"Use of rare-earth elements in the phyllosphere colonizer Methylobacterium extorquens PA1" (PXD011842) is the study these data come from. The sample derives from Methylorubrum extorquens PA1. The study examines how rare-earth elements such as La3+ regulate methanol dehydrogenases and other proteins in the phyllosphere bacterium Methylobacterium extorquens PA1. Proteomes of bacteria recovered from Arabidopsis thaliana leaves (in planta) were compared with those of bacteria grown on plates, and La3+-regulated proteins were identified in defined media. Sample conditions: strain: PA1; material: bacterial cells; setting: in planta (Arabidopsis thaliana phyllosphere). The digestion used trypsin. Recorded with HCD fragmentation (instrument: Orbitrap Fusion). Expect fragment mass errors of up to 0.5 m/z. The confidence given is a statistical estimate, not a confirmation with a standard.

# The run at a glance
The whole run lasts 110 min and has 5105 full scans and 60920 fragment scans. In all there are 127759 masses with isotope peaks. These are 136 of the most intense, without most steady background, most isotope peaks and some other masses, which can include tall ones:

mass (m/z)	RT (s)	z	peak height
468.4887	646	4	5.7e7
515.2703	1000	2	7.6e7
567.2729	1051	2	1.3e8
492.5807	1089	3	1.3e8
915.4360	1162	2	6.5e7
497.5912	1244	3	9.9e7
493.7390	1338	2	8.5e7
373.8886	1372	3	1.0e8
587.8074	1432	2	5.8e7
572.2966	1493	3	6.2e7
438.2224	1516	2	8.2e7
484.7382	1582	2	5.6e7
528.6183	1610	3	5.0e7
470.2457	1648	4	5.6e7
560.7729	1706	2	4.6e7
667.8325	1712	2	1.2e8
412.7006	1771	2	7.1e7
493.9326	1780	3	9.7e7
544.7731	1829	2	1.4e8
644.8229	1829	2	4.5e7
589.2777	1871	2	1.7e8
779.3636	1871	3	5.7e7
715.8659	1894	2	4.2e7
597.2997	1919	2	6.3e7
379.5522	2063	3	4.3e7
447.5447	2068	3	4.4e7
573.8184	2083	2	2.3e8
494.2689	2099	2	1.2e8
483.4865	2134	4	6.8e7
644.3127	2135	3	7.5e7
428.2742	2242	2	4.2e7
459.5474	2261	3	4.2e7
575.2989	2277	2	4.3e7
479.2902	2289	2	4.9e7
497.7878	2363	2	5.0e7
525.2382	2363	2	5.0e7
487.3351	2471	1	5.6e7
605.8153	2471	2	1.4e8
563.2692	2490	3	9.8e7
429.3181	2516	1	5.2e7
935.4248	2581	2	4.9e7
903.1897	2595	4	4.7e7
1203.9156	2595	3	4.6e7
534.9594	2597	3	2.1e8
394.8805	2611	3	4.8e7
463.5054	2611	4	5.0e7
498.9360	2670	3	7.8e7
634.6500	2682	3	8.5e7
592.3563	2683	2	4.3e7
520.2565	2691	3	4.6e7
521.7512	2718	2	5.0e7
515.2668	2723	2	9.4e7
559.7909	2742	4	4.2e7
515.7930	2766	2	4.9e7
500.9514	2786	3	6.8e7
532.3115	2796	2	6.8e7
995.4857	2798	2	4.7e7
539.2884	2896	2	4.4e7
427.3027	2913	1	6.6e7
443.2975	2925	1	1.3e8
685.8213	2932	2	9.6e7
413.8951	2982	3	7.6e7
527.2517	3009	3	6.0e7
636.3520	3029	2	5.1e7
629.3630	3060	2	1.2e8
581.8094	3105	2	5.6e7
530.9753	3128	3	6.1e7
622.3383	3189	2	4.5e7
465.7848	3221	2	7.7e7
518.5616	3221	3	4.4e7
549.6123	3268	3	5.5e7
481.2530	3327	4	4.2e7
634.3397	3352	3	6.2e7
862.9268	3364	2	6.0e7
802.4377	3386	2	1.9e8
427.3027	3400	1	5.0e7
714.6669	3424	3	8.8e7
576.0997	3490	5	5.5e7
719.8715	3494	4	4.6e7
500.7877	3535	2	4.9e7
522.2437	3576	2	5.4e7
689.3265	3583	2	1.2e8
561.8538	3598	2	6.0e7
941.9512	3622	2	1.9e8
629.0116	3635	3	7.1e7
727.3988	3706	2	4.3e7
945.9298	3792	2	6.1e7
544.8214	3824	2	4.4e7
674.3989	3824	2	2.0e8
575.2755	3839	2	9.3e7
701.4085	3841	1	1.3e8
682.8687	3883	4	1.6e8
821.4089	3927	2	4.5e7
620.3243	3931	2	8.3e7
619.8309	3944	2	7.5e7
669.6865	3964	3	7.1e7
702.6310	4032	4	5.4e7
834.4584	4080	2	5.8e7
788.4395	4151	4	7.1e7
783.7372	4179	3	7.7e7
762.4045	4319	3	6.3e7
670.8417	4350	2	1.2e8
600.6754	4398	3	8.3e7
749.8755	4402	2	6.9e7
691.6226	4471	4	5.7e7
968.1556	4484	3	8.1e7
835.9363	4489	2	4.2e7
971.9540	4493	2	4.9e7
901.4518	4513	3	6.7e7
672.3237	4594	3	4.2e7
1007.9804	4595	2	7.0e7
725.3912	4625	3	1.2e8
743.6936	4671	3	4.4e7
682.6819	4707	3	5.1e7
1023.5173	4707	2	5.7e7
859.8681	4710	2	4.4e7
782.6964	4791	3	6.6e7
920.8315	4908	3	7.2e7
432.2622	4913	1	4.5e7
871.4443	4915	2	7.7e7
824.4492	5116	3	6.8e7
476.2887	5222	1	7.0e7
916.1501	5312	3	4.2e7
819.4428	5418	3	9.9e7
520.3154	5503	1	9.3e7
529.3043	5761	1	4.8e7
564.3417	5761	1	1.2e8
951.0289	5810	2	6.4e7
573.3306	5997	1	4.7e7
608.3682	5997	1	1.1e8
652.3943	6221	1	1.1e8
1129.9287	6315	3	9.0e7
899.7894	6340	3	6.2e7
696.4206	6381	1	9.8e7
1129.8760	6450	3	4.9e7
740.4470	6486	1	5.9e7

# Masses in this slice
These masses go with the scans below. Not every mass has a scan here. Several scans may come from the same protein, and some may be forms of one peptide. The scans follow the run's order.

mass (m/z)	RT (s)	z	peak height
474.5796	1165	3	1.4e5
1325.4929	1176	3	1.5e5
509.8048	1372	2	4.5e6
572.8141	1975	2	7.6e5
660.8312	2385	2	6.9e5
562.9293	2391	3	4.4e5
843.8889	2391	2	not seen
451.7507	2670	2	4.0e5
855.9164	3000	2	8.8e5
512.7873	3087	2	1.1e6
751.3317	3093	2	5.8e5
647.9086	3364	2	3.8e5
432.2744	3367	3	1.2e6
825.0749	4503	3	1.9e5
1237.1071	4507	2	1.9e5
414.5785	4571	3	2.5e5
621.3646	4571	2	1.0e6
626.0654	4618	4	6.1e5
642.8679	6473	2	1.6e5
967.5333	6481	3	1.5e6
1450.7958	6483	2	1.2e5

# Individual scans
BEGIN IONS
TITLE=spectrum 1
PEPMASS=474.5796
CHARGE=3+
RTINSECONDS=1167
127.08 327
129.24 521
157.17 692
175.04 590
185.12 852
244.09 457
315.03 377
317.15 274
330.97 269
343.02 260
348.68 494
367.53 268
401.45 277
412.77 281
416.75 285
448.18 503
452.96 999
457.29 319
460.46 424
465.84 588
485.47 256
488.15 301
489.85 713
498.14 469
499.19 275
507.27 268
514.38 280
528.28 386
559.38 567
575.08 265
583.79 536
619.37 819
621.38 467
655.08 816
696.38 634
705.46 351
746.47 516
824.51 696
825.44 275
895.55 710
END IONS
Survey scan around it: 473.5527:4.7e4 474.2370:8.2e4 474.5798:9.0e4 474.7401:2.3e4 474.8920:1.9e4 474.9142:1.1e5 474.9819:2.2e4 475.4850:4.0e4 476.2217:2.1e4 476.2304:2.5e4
Potential peptides: {"IAAGDVAGAHAAQNR": "99%"}
Protein: Probable lipid II flippase MurJ (murJ, A0AAX3WBI0, Methylorubrum extorquens)
Peak assignments:
a2 or y1-H2O	157.17
y1	175.04
b2	185.12
y8^2	412.77
y9^2	448.18
y4	488.15
y10^2	498.14
y5	559.38
y12-H2O^2	575.08
y12^2	583.79
y13^2	619.37
y14^2	655.08
y6	696.38
y8	824.51
y8 iso1	825.44
y9	895.55

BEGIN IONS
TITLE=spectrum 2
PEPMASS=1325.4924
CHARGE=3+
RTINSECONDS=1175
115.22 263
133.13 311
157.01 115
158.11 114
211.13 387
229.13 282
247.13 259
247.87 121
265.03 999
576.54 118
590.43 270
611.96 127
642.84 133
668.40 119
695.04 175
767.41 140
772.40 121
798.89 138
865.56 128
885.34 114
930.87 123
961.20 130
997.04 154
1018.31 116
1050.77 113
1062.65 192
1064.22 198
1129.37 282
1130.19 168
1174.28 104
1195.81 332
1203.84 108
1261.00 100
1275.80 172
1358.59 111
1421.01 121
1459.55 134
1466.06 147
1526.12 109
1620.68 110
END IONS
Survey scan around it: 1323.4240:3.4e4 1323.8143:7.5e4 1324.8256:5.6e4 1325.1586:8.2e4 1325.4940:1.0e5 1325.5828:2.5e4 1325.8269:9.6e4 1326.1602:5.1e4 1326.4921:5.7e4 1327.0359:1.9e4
Potential peptides: not identified

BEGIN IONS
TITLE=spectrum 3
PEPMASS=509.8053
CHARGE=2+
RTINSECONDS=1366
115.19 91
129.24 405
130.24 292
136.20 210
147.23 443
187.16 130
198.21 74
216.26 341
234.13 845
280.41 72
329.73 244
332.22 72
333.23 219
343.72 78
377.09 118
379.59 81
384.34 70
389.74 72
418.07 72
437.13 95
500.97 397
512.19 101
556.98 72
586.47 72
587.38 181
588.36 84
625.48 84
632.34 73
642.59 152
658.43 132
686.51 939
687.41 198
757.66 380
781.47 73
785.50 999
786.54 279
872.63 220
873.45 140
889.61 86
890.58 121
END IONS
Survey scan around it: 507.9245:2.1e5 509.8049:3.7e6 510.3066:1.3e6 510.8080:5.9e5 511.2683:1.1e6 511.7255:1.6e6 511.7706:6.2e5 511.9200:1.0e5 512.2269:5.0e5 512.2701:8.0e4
Potential peptides: no confident match

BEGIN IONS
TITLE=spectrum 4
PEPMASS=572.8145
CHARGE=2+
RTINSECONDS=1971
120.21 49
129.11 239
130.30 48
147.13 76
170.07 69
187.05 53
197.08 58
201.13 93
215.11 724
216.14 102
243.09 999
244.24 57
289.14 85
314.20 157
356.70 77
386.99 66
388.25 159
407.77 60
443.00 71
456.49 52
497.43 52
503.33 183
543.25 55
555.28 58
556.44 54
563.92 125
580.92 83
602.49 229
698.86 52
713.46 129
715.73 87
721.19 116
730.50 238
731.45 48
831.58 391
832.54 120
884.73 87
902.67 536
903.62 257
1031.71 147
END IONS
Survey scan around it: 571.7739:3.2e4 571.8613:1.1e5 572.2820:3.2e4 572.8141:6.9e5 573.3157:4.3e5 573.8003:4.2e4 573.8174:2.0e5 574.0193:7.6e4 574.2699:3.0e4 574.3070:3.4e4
Potential peptides: {"IEATQVDVAAK": "99%"}
Protein: Efflux transporter periplasmic adaptor subunit (BK022_05505, A0A1S1P8C5, Methylorubrum extorquens)
Peak assignments:
y1-H2O	129.11
y1	147.13
y2-NH3	201.13
a2	215.11
b2	243.09
y3	289.14
b3	314.20
y7-H2O^2	356.70
y4	388.25
y9-H2O^2	443.00
y5	503.33
b5	543.25
p-H2O^2	563.92
y6	602.49
y7-NH3	713.46
y7	730.50
y7 iso1	731.45
y8	831.58
y8 iso1	832.54
y9	902.67
y9 iso1	903.62
y10	1031.71

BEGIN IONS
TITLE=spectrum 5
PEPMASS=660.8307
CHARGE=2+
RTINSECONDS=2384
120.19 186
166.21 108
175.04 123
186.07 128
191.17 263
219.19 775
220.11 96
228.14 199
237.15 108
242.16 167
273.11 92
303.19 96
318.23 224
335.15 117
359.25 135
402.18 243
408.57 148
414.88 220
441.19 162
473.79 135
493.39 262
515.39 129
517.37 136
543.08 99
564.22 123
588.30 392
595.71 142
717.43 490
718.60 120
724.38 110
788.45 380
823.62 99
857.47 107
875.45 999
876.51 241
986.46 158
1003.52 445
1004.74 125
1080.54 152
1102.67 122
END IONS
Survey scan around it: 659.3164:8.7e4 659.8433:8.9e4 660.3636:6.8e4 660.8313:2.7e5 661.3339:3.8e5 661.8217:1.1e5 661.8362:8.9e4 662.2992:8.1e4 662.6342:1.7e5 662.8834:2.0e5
Potential peptides: {"FAVQSAEADVQR": "99%"}
Protein: Efflux transporter periplasmic adaptor subunit (BK022_05505, A0A1S1P8C5, Methylorubrum extorquens)
Peak assignments:
y1	175.04
a2	191.17
b2	219.19
y2	303.19
b3	318.23
y6^2	359.25
y3	402.18
y9-H2O^2	493.39
b5-H2O	515.39
y4	517.37
y5	588.30
y6	717.43
y6 iso1	718.60
y7	788.45
y8-H2O	857.47
y8	875.45
y8 iso1	876.51
y9-NH3	986.46
y9	1003.52
y10	1102.67

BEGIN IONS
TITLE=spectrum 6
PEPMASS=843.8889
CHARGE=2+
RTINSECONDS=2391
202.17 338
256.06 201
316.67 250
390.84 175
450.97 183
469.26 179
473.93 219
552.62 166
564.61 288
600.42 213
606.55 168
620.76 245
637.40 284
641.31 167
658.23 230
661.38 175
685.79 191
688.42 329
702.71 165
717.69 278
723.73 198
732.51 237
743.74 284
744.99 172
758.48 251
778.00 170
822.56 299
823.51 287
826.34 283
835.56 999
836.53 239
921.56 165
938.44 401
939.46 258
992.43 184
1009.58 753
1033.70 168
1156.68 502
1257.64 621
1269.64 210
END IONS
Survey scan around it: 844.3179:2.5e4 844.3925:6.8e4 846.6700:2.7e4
Potential peptides: {"NSDLTFADADYNRGK": "99%"}
Protein: Efflux transporter periplasmic adaptor subunit (BK022_05505, A0A1S1P8C5, Methylorubrum extorquens)
Peak assignments:
b2	202.17
y5	637.40
b6-NH3	661.38
b7-NH3	732.51
y13^2	743.74
y8	938.44
y8 iso1	939.46
y9-NH3	992.43
y9	1009.58
y10	1156.68
y11	1257.64

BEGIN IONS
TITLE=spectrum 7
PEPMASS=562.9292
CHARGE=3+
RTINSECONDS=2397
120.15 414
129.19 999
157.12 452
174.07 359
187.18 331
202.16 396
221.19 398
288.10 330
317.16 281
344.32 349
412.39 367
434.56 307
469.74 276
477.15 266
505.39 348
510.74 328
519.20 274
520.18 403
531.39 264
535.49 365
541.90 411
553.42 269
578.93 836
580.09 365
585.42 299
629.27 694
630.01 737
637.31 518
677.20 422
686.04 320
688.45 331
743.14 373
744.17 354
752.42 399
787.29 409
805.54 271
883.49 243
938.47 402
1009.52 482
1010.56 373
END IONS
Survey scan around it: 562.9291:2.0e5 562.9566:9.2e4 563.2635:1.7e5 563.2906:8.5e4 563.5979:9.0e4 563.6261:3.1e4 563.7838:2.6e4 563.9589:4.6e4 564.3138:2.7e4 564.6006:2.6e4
The same neutral mass as scan 6, at another charge and at about the same time. Shared peaks include scan 6's b2, y5, y8 and y9.
Potential peptides: {"NSDLTFADADYNRGK": "99%"}
Protein: Efflux transporter periplasmic adaptor subunit (BK022_05505, A0A1S1P8C5, Methylorubrum extorquens)
Peak assignments:
immonium F	120.15
y1-H2O	129.19
a2	174.07
b2	202.16
b3	317.16
y7^2	412.39
y8^2	469.74
y9^2	505.39
y14-H2O^3	519.20
b5	531.39
y10^2	578.93
y11^2	629.27
y5	637.31
y12^2	686.04
y6	752.42
y14^2	787.29
y8	938.47
y9	1009.52
y9 iso1	1010.56

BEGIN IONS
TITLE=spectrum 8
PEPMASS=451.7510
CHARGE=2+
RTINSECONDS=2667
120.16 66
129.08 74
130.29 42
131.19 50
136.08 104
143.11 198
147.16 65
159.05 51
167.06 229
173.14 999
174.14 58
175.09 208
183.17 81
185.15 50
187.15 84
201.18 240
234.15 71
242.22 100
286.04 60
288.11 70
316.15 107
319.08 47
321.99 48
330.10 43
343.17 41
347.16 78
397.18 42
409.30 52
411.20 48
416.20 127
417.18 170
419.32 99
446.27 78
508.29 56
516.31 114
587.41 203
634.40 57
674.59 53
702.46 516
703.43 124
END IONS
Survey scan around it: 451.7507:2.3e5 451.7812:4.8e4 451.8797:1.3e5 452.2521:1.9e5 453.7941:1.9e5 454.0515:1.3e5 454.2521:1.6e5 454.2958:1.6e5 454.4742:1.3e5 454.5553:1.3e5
Potential peptides: {"SLDAVLER": "85%"}
Peak assignments:
a2	173.14
y1	175.09
b2-H2O	183.17
b2	201.18
a3	288.11
b3	316.15
y3	417.18
y4	516.31
y5	587.41
y6	702.46
y6 iso1	703.43

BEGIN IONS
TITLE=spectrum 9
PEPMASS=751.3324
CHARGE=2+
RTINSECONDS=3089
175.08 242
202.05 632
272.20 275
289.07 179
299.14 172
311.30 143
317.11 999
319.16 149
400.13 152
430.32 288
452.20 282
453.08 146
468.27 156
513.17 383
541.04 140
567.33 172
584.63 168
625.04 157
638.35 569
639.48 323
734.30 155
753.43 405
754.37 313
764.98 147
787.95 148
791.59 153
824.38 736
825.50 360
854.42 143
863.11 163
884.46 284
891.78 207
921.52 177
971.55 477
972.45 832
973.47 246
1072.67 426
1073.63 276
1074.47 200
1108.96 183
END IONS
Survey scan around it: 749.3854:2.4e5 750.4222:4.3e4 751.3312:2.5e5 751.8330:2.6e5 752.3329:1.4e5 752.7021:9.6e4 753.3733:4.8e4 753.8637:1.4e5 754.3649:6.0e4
Against scan 6, this peptide measures about 185.11 Da lighter. Recurring here: scan 6's b2. Shifted by that mass: that scan's y5 to 452.20 (y3 here), y8 to 753.43 (y6 here), y9 to 824.38 (y7 here), y10 to 971.55 (y8 here), y11 to 1072.67 (y9 here).
Potential peptides: {"NSDLTFADADYNR": "99%"}
Protein: Efflux transporter periplasmic adaptor subunit (BK022_05505, A0A1S1P8C5, Methylorubrum extorquens)
Peak assignments:
y1	175.08
b2	202.05
y2-NH3	272.20
y2 or a3	289.07
b3-H2O	299.14
b3	317.11
b4	430.32
y3	452.20
b5-H2O	513.17
y4	567.33
y5	638.35
y6	753.43
y7	824.38
y7 iso1	825.50
y8	971.55
y9	1072.67
y9 iso1	1073.63

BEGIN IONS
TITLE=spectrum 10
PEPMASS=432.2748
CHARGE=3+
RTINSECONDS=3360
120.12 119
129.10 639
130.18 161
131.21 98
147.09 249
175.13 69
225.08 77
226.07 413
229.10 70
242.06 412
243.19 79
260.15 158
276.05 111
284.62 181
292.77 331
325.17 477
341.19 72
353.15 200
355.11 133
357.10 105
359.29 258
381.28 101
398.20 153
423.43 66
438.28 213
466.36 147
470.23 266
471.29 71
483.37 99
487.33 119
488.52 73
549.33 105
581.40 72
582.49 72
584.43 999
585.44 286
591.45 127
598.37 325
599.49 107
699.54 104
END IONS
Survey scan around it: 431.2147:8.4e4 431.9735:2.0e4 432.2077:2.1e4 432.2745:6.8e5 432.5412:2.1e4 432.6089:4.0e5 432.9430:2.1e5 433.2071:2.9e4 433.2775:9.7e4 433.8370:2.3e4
Potential peptides: {"IKLQIDPQVLK": "99%"}
Protein: Efflux transporter periplasmic adaptor subunit (BK022_05505, A0A1S1P8C5, Methylorubrum extorquens)
Peak assignments:
y1-H2O	129.10
y1	147.09
b2-NH3	225.08
b4^2 or b2	242.06
y2	260.15
y5^2	292.77
b3	355.11
y3	359.29
b4-NH3	466.36
y4-NH3	470.23
y4-NH3 iso1	471.29
b4	483.37
y4	487.33
y5	584.43
y5 iso1	585.44
y10^2	591.45

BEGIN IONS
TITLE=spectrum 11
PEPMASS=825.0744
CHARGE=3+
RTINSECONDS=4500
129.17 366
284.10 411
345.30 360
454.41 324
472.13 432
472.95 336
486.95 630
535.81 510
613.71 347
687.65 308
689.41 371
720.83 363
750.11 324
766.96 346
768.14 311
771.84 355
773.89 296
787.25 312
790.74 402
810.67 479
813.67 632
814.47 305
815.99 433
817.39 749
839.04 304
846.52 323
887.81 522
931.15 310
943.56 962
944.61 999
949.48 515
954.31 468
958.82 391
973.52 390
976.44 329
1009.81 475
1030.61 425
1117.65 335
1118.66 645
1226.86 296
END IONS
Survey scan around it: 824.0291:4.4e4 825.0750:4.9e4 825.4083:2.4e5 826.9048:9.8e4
Potential peptides: {"EGDEVSAGQVVATISSPETEAQLR": "60%"}
Protein: Efflux transporter periplasmic adaptor subunit (BK022_05505, A0A1S1P8C5, Methylorubrum extorquens), if the peptide is right
Peak assignments:
y7	846.52
y8	943.56
y9	1030.61
y10	1117.65

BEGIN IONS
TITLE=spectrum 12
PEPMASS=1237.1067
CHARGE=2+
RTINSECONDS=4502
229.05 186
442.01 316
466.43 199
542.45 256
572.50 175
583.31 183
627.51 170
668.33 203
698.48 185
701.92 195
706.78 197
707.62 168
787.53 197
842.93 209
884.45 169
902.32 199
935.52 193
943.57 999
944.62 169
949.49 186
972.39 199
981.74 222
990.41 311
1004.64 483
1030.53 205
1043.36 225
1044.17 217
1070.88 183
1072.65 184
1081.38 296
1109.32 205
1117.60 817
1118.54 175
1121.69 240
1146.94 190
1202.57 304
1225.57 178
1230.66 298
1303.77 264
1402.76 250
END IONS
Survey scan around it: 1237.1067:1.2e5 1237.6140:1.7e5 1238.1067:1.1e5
Potential peptides: {"EGDEVSAGQVVATISSPETEAQLR": "90%"}
Protein: Efflux transporter periplasmic adaptor subunit (BK022_05505, A0A1S1P8C5, Methylorubrum extorquens)
Peak assignments:
y13^2	701.92
y17-H2O^2	884.45
y8	943.57
y8 iso1	944.62
b10	972.39
y9	1030.53
y10	1117.60
y10 iso1	1118.54
b13-H2O	1225.57
y11	1230.66
y13	1402.76

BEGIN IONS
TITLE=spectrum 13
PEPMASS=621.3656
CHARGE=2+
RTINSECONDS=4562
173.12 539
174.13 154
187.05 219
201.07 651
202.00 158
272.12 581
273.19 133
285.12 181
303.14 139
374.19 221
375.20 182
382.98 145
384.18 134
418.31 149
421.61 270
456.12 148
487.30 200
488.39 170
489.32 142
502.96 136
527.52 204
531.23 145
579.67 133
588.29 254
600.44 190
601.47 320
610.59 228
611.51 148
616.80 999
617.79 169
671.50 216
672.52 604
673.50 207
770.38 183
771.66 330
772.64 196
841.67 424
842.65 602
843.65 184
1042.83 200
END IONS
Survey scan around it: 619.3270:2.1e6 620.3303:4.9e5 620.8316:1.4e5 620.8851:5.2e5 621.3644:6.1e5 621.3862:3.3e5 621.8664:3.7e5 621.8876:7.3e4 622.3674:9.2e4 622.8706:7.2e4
Potential peptides: {"SLAEAVALIAQR": "99%"}
Protein: Efflux transporter periplasmic adaptor subunit (BK022_05505, A0A1S1P8C5, Methylorubrum extorquens)
Peak assignments:
a2	173.12
b2	201.07
b3	272.12
y2-H2O	285.12
y2	303.14
y3	374.19
b4-H2O	382.98
y4	487.30
y5	600.44
y6	671.50
y7	770.38
y8	841.67

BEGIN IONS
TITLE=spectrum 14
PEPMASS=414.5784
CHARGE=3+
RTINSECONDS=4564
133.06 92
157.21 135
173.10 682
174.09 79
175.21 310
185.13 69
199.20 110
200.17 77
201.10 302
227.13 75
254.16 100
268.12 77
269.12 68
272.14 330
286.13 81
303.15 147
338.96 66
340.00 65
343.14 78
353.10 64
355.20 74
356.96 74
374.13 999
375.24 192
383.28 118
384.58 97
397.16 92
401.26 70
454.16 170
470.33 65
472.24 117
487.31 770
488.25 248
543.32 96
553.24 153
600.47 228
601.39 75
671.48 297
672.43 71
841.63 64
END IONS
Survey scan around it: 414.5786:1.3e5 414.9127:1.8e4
Same neutral mass as scan 13, in a different charge state and at about the same time. Recurring here: that scan's b2, b3, y2, y3, y4, y5, y6 and y8.
Potential peptides: {"SLAEAVALIAQR": "99%"}
Protein: Efflux transporter periplasmic adaptor subunit (BK022_05505, A0A1S1P8C5, Methylorubrum extorquens)
Peak assignments:
a2	173.10
y1	175.21
b2	201.10
b3-H2O	254.16
b3	272.14
b6^2 or y2-NH3	286.13
y2	303.15
y3	374.13
y3 iso1	375.24
b4-H2O	383.28
b4	401.26
b5-H2O	454.16
b5	472.24
y4	487.31
y4 iso1	488.25
b6-H2O	553.24
y5	600.47
y5 iso1	601.39
y6	671.48
y6 iso1	672.43
y8	841.63

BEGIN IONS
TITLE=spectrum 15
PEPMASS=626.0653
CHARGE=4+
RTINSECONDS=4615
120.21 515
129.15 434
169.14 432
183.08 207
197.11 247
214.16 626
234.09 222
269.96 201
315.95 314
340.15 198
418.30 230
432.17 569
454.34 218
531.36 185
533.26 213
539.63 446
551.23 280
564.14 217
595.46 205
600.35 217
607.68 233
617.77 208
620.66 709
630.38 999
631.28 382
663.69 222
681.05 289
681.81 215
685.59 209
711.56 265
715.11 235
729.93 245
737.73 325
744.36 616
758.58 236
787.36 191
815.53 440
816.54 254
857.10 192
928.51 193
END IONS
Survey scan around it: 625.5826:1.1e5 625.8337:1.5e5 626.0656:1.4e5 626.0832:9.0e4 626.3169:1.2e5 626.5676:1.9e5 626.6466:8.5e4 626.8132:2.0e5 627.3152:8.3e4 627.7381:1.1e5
Potential peptides: no reliable match

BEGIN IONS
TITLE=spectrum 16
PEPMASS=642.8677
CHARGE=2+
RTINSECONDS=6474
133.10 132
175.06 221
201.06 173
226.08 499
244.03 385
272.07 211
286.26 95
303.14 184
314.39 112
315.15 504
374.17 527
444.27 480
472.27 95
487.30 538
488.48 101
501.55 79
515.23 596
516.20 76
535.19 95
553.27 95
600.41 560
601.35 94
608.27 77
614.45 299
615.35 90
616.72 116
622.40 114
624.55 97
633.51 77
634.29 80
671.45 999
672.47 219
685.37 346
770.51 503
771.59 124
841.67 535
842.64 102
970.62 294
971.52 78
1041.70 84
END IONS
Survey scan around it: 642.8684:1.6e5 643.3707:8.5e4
Against scan 13, the neutral mass is about 43.00 Da heavier. The peaks in common include scan 13's y2, y3, y4, y5, y6, y7 and y8. Moved by the same mass: scan 13's b2 to 244.03, b3 to 315.15.
Potential peptides: {"(carb)-SLAEAVALIAQR": "90%"}
Protein: Efflux transporter periplasmic adaptor subunit (BK022_05505, A0A1S1P8C5, Methylorubrum extorquens)
Peak assignments:
y1	175.06
b2-H2O	226.08
b2	244.03
y2-NH3	286.26
y2	303.14
b3	315.15
y3	374.17
b4	444.27
y4	487.30
y4 iso1	488.48
b5	515.23
b5 iso1	516.20
y5	600.41
y5 iso1	601.35
b6	614.45
b6 iso1	615.35
y6	671.45
y6 iso1	672.47
b7	685.37
y7	770.51
y7 iso1	771.59
y8	841.67
y8 iso1	842.64
y9	970.62
y9 iso1	971.52
y10	1041.70

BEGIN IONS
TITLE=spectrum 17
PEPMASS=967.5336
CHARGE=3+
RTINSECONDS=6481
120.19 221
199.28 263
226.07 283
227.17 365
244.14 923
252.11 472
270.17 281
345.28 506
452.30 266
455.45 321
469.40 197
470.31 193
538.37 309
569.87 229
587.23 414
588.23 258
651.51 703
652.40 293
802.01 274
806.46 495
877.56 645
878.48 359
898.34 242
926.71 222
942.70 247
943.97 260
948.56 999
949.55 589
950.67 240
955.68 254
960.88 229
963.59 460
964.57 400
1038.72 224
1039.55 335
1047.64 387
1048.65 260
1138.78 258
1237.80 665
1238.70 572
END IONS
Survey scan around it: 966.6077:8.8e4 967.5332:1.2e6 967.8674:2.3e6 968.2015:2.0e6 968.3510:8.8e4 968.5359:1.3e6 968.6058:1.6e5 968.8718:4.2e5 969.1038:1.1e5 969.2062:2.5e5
Potential peptides: {"IILDPVPQYVVPATISFVAADAQFTPK": "90%"}
Protein: Efflux transporter periplasmic adaptor subunit (BK022_05505, A0A1S1P8C5, Methylorubrum extorquens)
Peak assignments:
immonium F	120.19
a2	199.28
b2	227.17
y2	244.14
y3	345.28
b4	455.45
b10^2	569.87
b6	651.51
b6 iso1	652.40
y7	806.46
y8	877.56
y8 iso1	878.48
y9	948.56
y9 iso1	949.55
b9 or b20-H2O^2	1039.55
y10	1047.64
y10 iso1	1048.65
b10	1138.78
b11	1237.80
b11 iso1	1238.70

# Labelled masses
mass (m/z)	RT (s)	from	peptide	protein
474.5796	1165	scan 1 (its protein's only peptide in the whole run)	IAAGDVAGAHAAQNR	murJ (rests on one peptide)
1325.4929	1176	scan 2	unknown	-
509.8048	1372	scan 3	unknown	-
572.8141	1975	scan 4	IEATQVDVAAK	Efflux transporter periplasmic adaptor subunit (A0A1S1P8C5)
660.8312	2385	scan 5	FAVQSAEADVQR	Efflux transporter periplasmic adaptor subunit (A0A1S1P8C5)
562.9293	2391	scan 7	NSDLTFADADYNRGK	Efflux transporter periplasmic adaptor subunit (A0A1S1P8C5)
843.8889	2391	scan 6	NSDLTFADADYNRGK	Efflux transporter periplasmic adaptor subunit (A0A1S1P8C5)
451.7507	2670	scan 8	SLDAVLER	-
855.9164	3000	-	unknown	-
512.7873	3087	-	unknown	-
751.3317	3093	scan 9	NSDLTFADADYNR	Efflux transporter periplasmic adaptor subunit (A0A1S1P8C5)
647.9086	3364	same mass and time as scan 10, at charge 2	IKLQIDPQVLK	Efflux transporter periplasmic adaptor subunit (A0A1S1P8C5)
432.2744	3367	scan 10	IKLQIDPQVLK	Efflux transporter periplasmic adaptor subunit (A0A1S1P8C5)
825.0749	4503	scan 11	EGDEVSAGQVVATISSPETEAQLR (uncertain)	Efflux transporter periplasmic adaptor subunit (A0A1S1P8C5), if the peptide is right
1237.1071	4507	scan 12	EGDEVSAGQVVATISSPETEAQLR	Efflux transporter periplasmic adaptor subunit (A0A1S1P8C5)
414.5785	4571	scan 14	SLAEAVALIAQR	Efflux transporter periplasmic adaptor subunit (A0A1S1P8C5)
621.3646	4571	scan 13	SLAEAVALIAQR	Efflux transporter periplasmic adaptor subunit (A0A1S1P8C5)
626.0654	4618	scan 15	unknown	-
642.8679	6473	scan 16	(carb)-SLAEAVALIAQR	Efflux transporter periplasmic adaptor subunit (A0A1S1P8C5)
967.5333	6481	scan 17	IILDPVPQYVVPATISFVAADAQFTPK	Efflux transporter periplasmic adaptor subunit (A0A1S1P8C5)
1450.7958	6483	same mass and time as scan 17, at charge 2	IILDPVPQYVVPATISFVAADAQFTPK	Efflux transporter periplasmic adaptor subunit (A0A1S1P8C5)

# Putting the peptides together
- Scans 4, 5, 6, 7, 9, 10, 12, 13, 14, 16 and 17: 8 peptides of Efflux transporter periplasmic adaptor subunit (BK022_05505, A0A1S1P8C5, Methylorubrum extorquens). These scans cover residues 60-70, 82-105, 117-143, 182-193, 259-285 and 300-310 of its 343 residues. Scan 11 may belong here too.